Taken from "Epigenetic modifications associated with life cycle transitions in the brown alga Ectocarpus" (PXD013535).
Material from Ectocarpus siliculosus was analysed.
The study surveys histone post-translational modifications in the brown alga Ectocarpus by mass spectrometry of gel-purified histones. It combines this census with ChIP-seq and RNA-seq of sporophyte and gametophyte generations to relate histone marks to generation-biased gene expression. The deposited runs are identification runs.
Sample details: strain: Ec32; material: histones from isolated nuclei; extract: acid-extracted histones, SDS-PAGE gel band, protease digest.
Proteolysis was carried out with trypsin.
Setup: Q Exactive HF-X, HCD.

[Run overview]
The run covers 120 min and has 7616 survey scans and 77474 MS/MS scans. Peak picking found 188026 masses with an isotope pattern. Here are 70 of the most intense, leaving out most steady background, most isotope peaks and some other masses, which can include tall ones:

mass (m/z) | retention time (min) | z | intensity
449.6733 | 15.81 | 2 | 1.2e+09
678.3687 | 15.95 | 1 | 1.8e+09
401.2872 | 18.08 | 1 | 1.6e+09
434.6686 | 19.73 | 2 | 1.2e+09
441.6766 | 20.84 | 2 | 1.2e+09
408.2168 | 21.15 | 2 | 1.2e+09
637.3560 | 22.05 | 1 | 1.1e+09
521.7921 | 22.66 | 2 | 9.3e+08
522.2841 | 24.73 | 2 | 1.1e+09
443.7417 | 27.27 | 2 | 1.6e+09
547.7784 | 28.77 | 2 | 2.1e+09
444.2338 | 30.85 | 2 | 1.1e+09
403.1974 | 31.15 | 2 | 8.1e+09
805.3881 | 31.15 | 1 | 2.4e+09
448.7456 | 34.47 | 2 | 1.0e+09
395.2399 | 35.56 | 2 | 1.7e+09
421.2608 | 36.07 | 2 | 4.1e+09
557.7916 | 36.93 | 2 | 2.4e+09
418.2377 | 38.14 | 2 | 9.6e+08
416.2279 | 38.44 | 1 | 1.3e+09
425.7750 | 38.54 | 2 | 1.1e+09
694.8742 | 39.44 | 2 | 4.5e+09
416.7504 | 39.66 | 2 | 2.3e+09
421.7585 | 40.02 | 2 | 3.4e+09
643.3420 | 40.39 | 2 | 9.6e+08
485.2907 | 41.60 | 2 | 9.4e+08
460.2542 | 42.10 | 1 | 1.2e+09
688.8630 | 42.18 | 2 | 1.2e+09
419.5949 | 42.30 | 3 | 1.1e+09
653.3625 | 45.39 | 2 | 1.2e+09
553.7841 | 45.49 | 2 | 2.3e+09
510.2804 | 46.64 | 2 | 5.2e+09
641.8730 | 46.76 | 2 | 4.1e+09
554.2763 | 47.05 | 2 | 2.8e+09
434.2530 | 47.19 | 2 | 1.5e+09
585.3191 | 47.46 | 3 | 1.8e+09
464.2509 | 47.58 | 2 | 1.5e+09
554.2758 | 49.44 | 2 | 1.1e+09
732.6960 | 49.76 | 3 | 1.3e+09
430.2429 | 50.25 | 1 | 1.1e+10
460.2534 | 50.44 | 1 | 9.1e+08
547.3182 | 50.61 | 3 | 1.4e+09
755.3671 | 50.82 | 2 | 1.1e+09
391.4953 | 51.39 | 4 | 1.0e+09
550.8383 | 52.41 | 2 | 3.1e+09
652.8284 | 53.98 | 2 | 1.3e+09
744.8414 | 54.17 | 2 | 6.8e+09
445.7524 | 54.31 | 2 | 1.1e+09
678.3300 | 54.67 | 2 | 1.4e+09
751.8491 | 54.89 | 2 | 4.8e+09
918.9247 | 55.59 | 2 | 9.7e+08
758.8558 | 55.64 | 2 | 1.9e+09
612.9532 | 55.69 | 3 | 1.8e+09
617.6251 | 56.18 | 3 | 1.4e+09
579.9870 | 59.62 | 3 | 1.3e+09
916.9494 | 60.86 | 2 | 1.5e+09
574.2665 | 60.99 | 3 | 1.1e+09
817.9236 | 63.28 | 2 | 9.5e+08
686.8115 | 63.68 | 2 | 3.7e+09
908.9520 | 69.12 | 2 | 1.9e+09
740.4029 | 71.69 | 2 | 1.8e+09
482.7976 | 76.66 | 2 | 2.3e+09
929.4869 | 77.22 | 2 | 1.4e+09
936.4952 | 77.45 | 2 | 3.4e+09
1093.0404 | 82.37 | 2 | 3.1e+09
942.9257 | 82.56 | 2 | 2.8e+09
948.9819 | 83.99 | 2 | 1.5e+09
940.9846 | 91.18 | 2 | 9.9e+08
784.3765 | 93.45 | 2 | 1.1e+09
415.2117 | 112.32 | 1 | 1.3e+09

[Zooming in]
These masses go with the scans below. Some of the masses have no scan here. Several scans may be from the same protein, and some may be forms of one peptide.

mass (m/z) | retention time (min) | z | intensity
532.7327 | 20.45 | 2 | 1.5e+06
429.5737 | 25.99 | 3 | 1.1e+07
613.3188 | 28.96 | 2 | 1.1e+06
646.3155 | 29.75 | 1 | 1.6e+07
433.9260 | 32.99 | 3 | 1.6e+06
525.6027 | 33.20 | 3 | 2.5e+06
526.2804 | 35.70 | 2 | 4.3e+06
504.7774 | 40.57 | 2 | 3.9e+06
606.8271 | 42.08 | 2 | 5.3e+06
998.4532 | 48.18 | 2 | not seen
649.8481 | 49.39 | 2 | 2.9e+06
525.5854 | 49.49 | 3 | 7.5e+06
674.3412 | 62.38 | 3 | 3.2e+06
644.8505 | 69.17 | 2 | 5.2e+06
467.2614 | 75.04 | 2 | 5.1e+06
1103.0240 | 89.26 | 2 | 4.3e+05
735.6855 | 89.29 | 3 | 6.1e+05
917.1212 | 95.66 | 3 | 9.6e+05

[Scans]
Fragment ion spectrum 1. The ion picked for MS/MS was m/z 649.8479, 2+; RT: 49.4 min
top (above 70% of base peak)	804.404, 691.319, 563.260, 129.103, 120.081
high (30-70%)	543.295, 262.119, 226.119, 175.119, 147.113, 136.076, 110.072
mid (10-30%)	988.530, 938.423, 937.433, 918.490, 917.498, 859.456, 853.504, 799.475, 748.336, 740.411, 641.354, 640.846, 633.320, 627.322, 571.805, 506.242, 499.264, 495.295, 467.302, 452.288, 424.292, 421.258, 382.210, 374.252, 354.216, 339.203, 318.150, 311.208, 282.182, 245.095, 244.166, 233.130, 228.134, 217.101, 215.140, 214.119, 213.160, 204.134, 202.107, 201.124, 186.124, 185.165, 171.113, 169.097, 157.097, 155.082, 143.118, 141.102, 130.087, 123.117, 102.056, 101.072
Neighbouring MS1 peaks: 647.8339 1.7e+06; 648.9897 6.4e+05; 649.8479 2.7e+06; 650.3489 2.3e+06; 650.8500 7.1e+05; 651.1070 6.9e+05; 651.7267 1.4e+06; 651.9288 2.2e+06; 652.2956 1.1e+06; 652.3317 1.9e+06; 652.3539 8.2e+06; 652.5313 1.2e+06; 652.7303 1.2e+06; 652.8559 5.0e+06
First choice: GVGPALIQGPM(ox)SR (prob. 99%)
From: Mitochondrial carrier protein (Esi_0132_0023, D8LEK6)
Annotated peaks:
| m/z | ion |
|---|---|
| 101.07 | imm(Q) |
| 129.10 | a(2) |
| 157.10 | b(2) |
| 175.12 | y(1) |
| 186.12 | a(3) |
| 214.12 | b(3) |
| 226.12 | internal GPA |
| 282.18 | internal PAL |
| 339.20 | internal GPAL |
| 354.22 | a(5) |
| 382.21 | b(5) |
| 467.30 | a(6) |
| 495.30 | b(6) |
| 499.26 | y(5)-CH4SO |
| 506.24 | y(4) |
| 543.30 | y(10)^2+ |
| 563.26 | y(5) |
| 571.81 | y(11)^2+ |
| 627.32 | y(6)-CH4SO |
| 640.85 | prec-H2O^2+ |
| 691.32 | y(6) |
| 740.41 | y(7)-CH4SO |
| 804.40 | y(7) |
| 917.50 | y(8) |
| 988.53 | y(9) |

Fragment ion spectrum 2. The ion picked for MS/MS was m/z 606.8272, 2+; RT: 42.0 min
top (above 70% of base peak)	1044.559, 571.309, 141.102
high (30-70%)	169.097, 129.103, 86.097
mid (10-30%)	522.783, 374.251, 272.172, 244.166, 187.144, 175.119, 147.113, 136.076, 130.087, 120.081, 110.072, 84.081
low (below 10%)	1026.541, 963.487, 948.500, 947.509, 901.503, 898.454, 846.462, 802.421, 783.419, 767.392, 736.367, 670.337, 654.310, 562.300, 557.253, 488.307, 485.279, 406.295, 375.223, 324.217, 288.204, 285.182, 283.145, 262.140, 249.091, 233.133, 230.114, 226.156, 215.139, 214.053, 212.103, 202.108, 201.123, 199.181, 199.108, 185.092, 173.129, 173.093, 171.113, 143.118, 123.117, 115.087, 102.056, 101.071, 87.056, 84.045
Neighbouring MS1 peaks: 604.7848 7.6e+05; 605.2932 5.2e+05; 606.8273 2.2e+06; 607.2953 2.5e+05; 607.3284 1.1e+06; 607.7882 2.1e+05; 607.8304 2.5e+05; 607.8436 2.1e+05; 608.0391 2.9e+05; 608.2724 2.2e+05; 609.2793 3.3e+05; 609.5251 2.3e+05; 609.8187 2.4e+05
First choice: APPTTQEILDK (prob. 99%)
From: Mitochondrial carrier protein (Esi_0132_0023, D8LEK6)
Annotated peaks:
| m/z | ion |
|---|---|
| 84.05 | imm(E-H2O) |
| 84.08 | imm(K-NH3) |
| 86.10 | imm(L/I) |
| 101.07 | imm(Q) |
| 102.06 | imm(E) |
| 129.10 | y(1)-H2O |
| 130.09 | y(1)-NH3 |
| 141.10 | a(2) |
| 147.11 | y(1) |
| 169.10 | b(2) |
| 171.11 | internal PT-CO |
| 199.11 | internal PT |
| 212.10 | internal TQ-H2O |
| 230.11 | internal TQ |
| 262.14 | y(2) |
| 375.22 | y(3) |
| 488.31 | y(4) |
| 522.78 | y(9)^2+ |
| 557.25 | internal PTTQE |
| 562.30 | y(10)-H2O^2+ |
| 571.31 | y(10)^2+ |
| 654.31 | internal PPTTQE |
| 670.34 | internal PTTQEI |
| 846.46 | y(7) |
| 947.51 | y(8) |
| 1026.54 | y(9)-H2O |
| 1044.56 | y(9) |

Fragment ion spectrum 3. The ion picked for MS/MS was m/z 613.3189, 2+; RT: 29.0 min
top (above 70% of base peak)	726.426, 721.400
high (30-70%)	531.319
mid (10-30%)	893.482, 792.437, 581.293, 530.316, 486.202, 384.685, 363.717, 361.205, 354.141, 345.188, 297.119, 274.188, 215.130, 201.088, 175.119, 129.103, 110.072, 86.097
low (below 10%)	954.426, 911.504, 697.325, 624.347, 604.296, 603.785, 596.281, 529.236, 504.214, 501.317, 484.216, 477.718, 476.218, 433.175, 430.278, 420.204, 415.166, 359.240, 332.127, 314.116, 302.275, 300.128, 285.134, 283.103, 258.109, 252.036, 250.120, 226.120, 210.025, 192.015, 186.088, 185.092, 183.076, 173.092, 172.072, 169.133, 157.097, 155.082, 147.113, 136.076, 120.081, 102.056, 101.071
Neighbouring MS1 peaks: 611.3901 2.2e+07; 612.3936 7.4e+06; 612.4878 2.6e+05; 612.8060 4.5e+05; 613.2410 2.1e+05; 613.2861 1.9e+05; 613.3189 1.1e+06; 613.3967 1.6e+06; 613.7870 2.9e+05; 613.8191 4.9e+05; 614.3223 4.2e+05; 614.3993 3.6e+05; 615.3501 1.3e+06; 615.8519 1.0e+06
First choice: EANGQPQAALAR (prob. 99%)
From: Pyridoxamine 5'-phosphate oxidase-related (Esi_0007_0158, D8LRT6)
Annotated peaks:
| m/z | ion |
|---|---|
| 86.10 | imm(L/I) |
| 101.07 | imm(Q) |
| 102.06 | a(1) |
| 173.09 | a(2) |
| 175.12 | y(1) |
| 183.08 | b(2)-H2O |
| 201.09 | b(2) |
| 297.12 | b(3)-H2O |
| 300.13 | internal NGQ |
| 354.14 | b(4)-H2O |
| 359.24 | y(3) |
| 363.72 | y(7)^2+ |
| 430.28 | y(4) |
| 501.32 | y(5) |
| 726.43 | y(7) |
| 911.50 | y(9) |

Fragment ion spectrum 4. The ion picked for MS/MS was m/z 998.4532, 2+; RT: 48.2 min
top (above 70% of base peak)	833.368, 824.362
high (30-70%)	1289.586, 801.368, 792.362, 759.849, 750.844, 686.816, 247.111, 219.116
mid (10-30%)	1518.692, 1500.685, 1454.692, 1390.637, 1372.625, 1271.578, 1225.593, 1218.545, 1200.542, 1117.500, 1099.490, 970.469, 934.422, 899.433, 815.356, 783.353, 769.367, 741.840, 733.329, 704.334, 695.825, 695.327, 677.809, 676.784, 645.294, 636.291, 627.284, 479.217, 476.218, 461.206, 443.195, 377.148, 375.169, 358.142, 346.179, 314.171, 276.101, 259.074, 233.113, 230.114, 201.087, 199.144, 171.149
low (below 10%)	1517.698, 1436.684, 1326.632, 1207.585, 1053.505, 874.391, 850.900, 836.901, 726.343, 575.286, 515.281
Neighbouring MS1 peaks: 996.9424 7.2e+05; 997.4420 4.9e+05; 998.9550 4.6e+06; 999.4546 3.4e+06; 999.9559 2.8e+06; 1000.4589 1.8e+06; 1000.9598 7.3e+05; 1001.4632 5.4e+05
First choice: unassigned

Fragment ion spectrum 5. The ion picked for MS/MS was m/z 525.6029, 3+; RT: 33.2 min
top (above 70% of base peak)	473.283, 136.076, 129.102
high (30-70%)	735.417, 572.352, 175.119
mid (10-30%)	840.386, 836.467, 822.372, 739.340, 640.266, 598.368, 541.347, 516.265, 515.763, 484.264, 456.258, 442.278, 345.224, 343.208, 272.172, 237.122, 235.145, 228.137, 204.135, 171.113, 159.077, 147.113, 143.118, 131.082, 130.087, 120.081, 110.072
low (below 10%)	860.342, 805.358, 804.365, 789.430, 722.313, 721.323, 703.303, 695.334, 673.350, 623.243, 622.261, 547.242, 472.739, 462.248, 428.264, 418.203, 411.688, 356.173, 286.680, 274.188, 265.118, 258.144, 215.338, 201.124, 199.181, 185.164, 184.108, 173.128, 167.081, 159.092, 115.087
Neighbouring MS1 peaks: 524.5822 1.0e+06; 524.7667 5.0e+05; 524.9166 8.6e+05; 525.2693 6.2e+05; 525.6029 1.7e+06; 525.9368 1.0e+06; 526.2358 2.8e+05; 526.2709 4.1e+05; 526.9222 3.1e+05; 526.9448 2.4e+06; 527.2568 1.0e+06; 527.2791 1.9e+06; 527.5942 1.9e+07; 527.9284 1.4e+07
First choice: QSHTEGVTYVQAVR (prob. 99%)
From: Mitochondrial carrier protein (Esi_0132_0023, D8LEK6)
Annotated peaks:
| m/z | ion |
|---|---|
| 110.07 | imm(H) |
| 136.08 | imm(Y) |
| 143.12 | internal AV-CO |
| 171.11 | internal AV |
| 173.13 | internal VT-CO |
| 175.12 | y(1) |
| 201.12 | internal VT |
| 237.12 | internal TY-CO |
| 258.14 | internal GVT |
| 265.12 | internal TY |
| 274.19 | y(2) |
| 286.68 | y(5)^2+ |
| 345.22 | y(3) |
| 411.69 | b(8)-H2O^2+ |
| 456.26 | y(4)-NH3 |
| 473.28 | y(4) |
| 572.35 | y(5) |
| 622.26 | b(6)-H2O |
| 623.24 | b(6)-NH3 |
| 640.27 | b(6) |
| 721.32 | b(7)-H2O |
| 722.31 | b(7)-NH3 |
| 735.42 | y(6) |
| 739.34 | b(7) |
| 822.37 | b(8)-H2O |
| 836.47 | y(7) |
| 840.39 | b(8) |

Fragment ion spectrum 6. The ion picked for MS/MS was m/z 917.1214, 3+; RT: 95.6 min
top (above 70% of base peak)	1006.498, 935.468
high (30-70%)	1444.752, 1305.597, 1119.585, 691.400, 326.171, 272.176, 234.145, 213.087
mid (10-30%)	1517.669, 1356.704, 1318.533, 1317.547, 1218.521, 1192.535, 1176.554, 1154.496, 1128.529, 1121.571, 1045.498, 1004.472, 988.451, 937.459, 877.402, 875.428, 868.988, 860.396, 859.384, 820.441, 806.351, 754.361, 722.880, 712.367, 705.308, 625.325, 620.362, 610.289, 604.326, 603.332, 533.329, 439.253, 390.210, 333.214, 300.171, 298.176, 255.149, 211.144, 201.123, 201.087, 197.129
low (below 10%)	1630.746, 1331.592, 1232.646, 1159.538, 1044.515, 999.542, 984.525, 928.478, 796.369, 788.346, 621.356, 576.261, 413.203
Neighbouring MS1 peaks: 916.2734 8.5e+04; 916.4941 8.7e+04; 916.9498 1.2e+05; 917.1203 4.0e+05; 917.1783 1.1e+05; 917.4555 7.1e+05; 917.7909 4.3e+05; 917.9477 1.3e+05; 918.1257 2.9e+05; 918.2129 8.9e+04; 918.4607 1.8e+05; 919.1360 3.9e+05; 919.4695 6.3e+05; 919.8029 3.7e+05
First choice: WLPVSEYETAEPDILADEASSIVSK (prob. 99%)
From: Pyridoxamine 5'-phosphate oxidase-related (Esi_0007_0158, D8LRT6)
Annotated peaks:
| m/z | ion |
|---|---|
| 197.13 | internal PV |
| 201.09 | internal AE |
| 201.12 | internal SI |
| 211.14 | internal LP |
| 213.09 | internal PD |
| 234.15 | y(2) |
| 272.18 | a(2) |
| 300.17 | b(2) |
| 326.17 | internal PDI |
| 333.21 | y(3) |
| 413.20 | internal PVSE |
| 439.25 | internal PDIL |
| 533.33 | y(5) |
| 603.33 | y(6)-NH3 |
| 620.36 | y(6) |
| 691.40 | y(7) |
| 705.31 | internal PVSEYE |
| 712.37 | b(6) |
| 722.88 | y(14)^2+ |
| 820.44 | y(8) |
| 875.43 | b(7) |
| 935.47 | y(9) |
| 1004.47 | b(8) |
| 1006.50 | y(10) |
| 1119.59 | y(11) |
| 1176.55 | b(10) |
| 1305.60 | b(11) |
| 1444.75 | y(14) |
| 1517.67 | b(13) |

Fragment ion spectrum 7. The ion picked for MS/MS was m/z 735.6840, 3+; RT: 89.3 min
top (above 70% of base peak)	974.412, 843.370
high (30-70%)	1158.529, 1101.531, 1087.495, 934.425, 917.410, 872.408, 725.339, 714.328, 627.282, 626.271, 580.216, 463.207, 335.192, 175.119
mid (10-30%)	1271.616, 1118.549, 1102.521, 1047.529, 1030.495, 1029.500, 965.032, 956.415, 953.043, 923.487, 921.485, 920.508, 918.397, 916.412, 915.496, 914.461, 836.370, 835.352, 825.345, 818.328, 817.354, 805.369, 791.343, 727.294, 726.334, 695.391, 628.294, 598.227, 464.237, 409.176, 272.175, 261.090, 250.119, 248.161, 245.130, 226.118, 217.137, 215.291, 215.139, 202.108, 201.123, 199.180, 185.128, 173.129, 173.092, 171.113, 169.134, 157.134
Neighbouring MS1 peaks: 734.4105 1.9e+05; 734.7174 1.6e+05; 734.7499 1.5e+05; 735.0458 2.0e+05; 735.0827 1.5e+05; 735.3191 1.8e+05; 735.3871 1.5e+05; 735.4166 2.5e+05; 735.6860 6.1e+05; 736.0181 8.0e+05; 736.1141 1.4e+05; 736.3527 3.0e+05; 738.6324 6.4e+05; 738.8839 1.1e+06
First choice: FGDTAANTGVLALMESYESTK (prob. 99%)
From: Mitochondrial carrier protein (Esi_0132_0023, D8LEK6)
Annotated peaks:
| m/z | ion |
|---|---|
| 157.13 | internal LA-CO |
| 173.09 | internal TA |
| 185.13 | internal LA |
| 217.14 | internal LM-CO |
| 245.13 | internal LM |
| 248.16 | y(2) |
| 261.09 | internal ME |
| 335.19 | y(3) |
| 464.24 | y(4) |
| 714.33 | y(6) |
| 817.35 | b(9)-H2O |
| 818.33 | b(9)-NH3 |
| 835.35 | b(9) |
| 843.37 | y(7) |
| 916.41 | b(10)-H2O |
| 917.41 | b(10)-NH3 |
| 934.43 | b(10) |
| 974.41 | y(8) |
| 1030.50 | b(11)-NH3 |
| 1087.50 | y(9) |
| 1101.53 | b(12)-NH3 |
| 1118.55 | b(12) |
| 1158.53 | y(10) |
| 1271.62 | y(11) |

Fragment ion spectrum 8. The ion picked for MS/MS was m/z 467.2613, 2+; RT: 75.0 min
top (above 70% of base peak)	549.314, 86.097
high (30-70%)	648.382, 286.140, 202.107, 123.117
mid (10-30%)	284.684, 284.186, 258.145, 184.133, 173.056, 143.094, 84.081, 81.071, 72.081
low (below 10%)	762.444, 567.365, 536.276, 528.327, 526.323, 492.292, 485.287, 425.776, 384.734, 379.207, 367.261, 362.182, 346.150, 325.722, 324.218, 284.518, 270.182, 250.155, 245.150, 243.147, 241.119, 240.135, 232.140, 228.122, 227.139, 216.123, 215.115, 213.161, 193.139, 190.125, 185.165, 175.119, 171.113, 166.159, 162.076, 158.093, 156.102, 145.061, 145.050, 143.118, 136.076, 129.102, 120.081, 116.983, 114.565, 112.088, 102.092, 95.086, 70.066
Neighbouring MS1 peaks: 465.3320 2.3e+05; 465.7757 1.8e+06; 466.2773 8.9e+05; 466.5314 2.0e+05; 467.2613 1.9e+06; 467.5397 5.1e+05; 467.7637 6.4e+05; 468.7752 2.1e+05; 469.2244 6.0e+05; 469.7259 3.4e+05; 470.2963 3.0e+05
First choice: DGLVGLFGR (prob. 99%)
From: Mitochondrial carrier protein (Esi_0132_0023, D8LEK6)
Annotated peaks:
| m/z | ion |
|---|---|
| 72.08 | imm(V) |
| 86.10 | imm(L/I) |
| 112.09 | imm(R-NH3) |
| 120.08 | imm(F) |
| 143.12 | internal GL-CO |
| 145.06 | a(2) |
| 158.09 | y(1)-NH3 |
| 171.11 | internal GL |
| 173.06 | b(2) |
| 175.12 | y(1) |
| 185.17 | internal LV-CO |
| 213.16 | internal LV |
| 215.12 | y(2)-NH3 |
| 232.14 | y(2) |
| 258.15 | a(3) |
| 270.18 | internal GLV |
| 286.14 | b(3) |
| 362.18 | y(3)-NH3 |
| 379.21 | y(3) |
| 492.29 | y(4) |
| 549.31 | y(5) |
| 648.38 | y(6) |

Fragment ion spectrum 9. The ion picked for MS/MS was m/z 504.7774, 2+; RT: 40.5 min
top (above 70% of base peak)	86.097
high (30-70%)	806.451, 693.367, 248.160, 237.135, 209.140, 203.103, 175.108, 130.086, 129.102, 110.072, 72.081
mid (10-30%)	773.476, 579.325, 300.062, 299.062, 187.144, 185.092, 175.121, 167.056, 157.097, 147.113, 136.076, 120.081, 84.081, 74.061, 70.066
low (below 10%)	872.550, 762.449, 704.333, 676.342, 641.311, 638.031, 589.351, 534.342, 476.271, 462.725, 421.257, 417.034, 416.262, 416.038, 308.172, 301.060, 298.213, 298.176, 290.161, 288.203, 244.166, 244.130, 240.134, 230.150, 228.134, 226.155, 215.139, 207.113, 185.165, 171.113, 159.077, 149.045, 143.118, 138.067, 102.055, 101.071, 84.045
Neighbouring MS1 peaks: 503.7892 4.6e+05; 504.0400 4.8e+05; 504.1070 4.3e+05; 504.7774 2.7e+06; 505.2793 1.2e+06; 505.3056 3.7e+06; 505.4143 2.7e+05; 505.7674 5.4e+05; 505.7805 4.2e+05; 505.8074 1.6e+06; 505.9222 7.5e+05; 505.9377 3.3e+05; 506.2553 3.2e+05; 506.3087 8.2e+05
First choice: TTINYQLR (prob. 95%)
From: Mitochondrial carrier protein (Esi_0132_0023, D8LEK6)
Annotated peaks:
| m/z | ion |
|---|---|
| 74.06 | a(1) |
| 84.05 | imm(Q-NH3) |
| 86.10 | imm(L/I) |
| 101.07 | imm(Q) |
| 136.08 | imm(Y) |
| 175.11 | a(2) |
| 175.12 | y(1) |
| 185.09 | b(2)-H2O |
| 203.10 | b(2) |
| 288.20 | y(2) |
| 298.18 | b(3)-H2O |
| 416.26 | y(3) |
| 579.33 | y(4) |
| 676.34 | y(5)-NH3 |
| 693.37 | y(5) |
| 806.45 | y(6) |
Another precursor seems to contribute: HVAILLDTK (2+, m/z 505.31): y(1) 147.11, b(2) 237.14, y(2) 248.16, b(3) 308.17, b(4) 421.26, y(4) 476.27, b(5) 534.34, y(5) 589.35, b(7) 762.45, y(7) 773.48, y(8) 872.55

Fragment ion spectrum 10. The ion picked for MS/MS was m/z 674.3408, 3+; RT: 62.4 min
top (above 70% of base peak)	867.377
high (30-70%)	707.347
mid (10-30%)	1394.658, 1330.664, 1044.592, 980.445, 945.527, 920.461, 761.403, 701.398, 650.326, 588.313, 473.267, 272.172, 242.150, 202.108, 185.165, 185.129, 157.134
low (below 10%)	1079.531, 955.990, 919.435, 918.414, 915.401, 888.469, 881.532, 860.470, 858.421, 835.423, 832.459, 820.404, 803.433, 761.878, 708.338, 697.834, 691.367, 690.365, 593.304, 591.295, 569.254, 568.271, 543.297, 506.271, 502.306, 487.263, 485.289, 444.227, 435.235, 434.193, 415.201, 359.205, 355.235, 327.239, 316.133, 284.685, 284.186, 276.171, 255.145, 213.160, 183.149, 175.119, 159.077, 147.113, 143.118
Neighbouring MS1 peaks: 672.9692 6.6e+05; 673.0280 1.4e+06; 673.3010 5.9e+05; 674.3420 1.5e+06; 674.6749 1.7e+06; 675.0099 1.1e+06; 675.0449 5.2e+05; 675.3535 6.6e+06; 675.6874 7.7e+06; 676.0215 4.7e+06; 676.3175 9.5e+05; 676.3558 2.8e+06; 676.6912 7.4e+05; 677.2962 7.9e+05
First choice: ASFSLVHTYADQLTQSPR (prob. 90%)
From: Pyridoxamine 5'-phosphate oxidase-related (Esi_0007_0158, D8LRT6)
Annotated peaks:
| m/z | ion |
|---|---|
| 159.08 | b(2) |
| 175.12 | y(1) |
| 255.15 | y(2)-NH3 |
| 272.17 | y(2) |
| 359.21 | y(3) |
| 487.26 | y(4) |
| 588.31 | y(5) |
| 701.40 | y(6) |

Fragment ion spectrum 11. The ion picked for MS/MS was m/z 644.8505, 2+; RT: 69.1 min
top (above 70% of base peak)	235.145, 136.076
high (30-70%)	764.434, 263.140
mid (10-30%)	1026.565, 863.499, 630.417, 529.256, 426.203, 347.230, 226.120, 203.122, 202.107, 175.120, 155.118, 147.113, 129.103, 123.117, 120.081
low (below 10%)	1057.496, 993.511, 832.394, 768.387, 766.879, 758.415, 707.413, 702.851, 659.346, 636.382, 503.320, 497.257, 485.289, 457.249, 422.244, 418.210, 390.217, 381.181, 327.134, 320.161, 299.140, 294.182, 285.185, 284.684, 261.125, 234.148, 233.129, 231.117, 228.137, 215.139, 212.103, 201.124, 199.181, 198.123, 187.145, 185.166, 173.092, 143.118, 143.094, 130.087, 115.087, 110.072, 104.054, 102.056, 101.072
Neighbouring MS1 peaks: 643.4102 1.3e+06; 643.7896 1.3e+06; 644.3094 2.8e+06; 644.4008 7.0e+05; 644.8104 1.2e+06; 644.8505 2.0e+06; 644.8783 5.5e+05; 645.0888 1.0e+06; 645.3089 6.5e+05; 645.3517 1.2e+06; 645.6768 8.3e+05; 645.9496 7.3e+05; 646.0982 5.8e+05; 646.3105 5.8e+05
First choice: VYYVGGFGVLSK (prob. 99%)
From: Pyridoxamine 5'-phosphate oxidase-related (Esi_0007_0158, D8LRT6)
Annotated peaks:
| m/z | ion |
|---|---|
| 120.08 | imm(F) |
| 129.10 | y(1)-H2O |
| 130.09 | y(1)-NH3 |
| 136.08 | imm(Y) |
| 147.11 | y(1) |
| 201.12 | internal LS |
| 234.15 | y(2) |
| 235.15 | a(2) |
| 263.14 | b(2) |
| 299.14 | internal YY-CO |
| 320.16 | internal YVG |
| 327.13 | internal YY |
| 347.23 | y(3) |
| 426.20 | b(3) |
| 503.32 | y(5) |
| 707.41 | y(7) |
| 764.43 | y(8) |
| 863.50 | y(9) |
| 1026.57 | y(10) |

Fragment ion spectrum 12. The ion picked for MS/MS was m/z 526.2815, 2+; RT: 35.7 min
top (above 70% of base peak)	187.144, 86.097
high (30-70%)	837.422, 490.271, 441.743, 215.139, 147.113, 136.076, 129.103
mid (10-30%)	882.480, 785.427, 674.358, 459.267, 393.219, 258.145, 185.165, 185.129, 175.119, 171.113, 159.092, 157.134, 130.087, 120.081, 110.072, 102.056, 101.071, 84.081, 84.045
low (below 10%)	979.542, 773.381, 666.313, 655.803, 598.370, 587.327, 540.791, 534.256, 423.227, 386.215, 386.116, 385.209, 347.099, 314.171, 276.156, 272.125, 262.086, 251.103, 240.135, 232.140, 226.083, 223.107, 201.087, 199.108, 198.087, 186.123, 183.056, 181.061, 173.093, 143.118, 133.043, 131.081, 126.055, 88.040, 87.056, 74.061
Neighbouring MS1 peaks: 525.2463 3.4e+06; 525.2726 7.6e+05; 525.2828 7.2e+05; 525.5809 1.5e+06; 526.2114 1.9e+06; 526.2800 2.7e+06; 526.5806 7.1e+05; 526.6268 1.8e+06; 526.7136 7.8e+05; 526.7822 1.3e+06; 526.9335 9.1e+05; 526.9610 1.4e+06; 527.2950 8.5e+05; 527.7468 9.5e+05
First choice: TLYSQGGIGR (prob. 99%)
From: Mitochondrial carrier protein (Esi_0132_0023, D8LEK6)
Annotated peaks:
| m/z | ion |
|---|---|
| 74.06 | a(1) |
| 84.05 | imm(Q-NH3) |
| 86.10 | imm(L/I) |
| 101.07 | imm(Q) |
| 136.08 | imm(Y) |
| 175.12 | y(1) |
| 187.14 | a(2) |
| 215.14 | b(2) |
| 232.14 | y(2) |
| 459.27 | y(5) |
| 587.33 | y(6) |
| 674.36 | y(7) |
| 837.42 | y(8) |

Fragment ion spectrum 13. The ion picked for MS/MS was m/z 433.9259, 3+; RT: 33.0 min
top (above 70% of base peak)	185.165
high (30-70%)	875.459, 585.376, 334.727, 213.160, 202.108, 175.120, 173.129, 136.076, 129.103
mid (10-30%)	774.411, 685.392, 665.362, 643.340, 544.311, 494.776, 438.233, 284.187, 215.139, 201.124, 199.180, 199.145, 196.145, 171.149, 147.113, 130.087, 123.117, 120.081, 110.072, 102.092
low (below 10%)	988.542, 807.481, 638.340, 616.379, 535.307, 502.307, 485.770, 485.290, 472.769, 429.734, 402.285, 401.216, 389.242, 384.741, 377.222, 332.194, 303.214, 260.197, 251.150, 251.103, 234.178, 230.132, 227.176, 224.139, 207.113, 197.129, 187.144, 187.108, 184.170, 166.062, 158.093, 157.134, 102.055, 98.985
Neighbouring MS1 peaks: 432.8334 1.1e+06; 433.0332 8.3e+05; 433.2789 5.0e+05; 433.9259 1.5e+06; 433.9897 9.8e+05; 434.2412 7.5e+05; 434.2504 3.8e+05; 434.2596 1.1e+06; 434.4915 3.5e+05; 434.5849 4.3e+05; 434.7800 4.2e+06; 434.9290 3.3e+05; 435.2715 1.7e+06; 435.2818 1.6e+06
First choice: IVVLTGSERPTK (prob. 90%)
From: Uncharacterized protein (Esi_0067_0027, D7G5Q2)
Annotated peaks:
| m/z | ion |
|---|---|
| 102.06 | imm(E) |
| 129.10 | y(1)-H2O |
| 130.09 | y(1)-NH3 |
| 147.11 | y(1) |
| 185.17 | a(2) |
| 213.16 | b(2) |
| 438.23 | y(8)^2+ |
| 485.77 | y(9)-H2O^2+ |
| 494.78 | y(9)^2+ |
| 535.31 | y(10)-H2O^2+ |
| 544.31 | y(10)^2+ |
| 774.41 | y(7) |
| 875.46 | y(8) |
| 988.54 | y(9) |

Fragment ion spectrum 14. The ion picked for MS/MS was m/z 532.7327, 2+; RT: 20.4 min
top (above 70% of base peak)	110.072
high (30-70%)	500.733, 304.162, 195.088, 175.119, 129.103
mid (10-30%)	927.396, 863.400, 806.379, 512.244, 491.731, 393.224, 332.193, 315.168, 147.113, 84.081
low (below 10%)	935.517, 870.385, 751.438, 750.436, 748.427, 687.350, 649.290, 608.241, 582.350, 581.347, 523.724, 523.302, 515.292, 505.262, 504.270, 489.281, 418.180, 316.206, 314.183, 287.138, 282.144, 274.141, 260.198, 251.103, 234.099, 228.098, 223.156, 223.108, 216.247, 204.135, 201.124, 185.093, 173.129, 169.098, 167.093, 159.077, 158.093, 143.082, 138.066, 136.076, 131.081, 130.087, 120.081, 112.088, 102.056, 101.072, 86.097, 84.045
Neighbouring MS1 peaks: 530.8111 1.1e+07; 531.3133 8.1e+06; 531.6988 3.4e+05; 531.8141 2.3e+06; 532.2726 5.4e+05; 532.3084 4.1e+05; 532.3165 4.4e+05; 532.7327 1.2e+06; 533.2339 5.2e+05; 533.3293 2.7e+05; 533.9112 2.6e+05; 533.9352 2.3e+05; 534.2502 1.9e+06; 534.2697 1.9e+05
First choice: HGGGTM(ox)DAFR (prob. 90%)
From: Mitochondrial carrier protein (Esi_0132_0023, D8LEK6)
Annotated peaks:
| m/z | ion |
|---|---|
| 110.07 | imm(H) |
| 112.09 | imm(R-NH3) |
| 120.08 | imm(F) |
| 158.09 | y(1)-NH3 |
| 167.09 | a(2) |
| 175.12 | y(1) |
| 195.09 | b(2) |
| 234.10 | b(3)-H2O |
| 393.22 | y(3) |
| 500.73 | prec-CH4SO^2+ |
| 523.72 | prec-H2O^2+ |
| 608.24 | b(7)-CH4SO |
| 806.38 | y(8)-CH4SO |
| 863.40 | y(9)-CH4SO |
| 870.39 | y(8) |
| 927.40 | y(9) |

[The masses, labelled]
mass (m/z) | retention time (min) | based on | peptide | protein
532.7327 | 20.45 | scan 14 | HGGGTM(ox)DAFR | Mitochondrial carrier protein (D8LEK6)
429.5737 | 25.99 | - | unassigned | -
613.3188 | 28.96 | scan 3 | EANGQPQAALAR | Pyridoxamine 5'-phosphate oxidase-related (D8LRT6)
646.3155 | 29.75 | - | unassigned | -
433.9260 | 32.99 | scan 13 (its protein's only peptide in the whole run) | IVVLTGSERPTK | Uncharacterized protein (D7G5Q2) (rests on one peptide)
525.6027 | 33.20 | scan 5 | QSHTEGVTYVQAVR | Mitochondrial carrier protein (D8LEK6)
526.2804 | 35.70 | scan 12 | TLYSQGGIGR | Mitochondrial carrier protein (D8LEK6)
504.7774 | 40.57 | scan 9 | TTINYQLR | Mitochondrial carrier protein (D8LEK6)
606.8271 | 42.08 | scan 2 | APPTTQEILDK | Mitochondrial carrier protein (D8LEK6)
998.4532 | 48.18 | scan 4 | unassigned | -
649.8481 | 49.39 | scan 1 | GVGPALIQGPM(ox)SR | Mitochondrial carrier protein (D8LEK6)
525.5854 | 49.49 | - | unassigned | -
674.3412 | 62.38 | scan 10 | ASFSLVHTYADQLTQSPR | Pyridoxamine 5'-phosphate oxidase-related (D8LRT6)
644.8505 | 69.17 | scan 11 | VYYVGGFGVLSK | Pyridoxamine 5'-phosphate oxidase-related (D8LRT6)
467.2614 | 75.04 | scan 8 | DGLVGLFGR | Mitochondrial carrier protein (D8LEK6)
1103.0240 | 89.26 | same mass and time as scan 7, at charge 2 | FGDTAANTGVLALMESYESTK | Mitochondrial carrier protein (D8LEK6)
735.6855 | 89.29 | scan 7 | FGDTAANTGVLALMESYESTK | Mitochondrial carrier protein (D8LEK6)
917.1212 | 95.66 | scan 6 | WLPVSEYETAEPDILADEASSIVSK | Pyridoxamine 5'-phosphate oxidase-related (D8LRT6)

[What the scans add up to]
- Scans 1, 2, 5, 7, 8, 9, 12 and 14: 8 peptides of Mitochondrial carrier protein (Esi_0132_0023, D8LEK6). These scans cover residues 8-18, 46-73, 77-110, 233-246 and 252-260 of its 320 residues.
- Scans 3, 6, 10 and 11: 4 peptides of Pyridoxamine 5'-phosphate oxidase-related (Esi_0007_0158, D8LRT6). These scans cover residues 102-113, 134-151 and 162-198 of its 297 residues.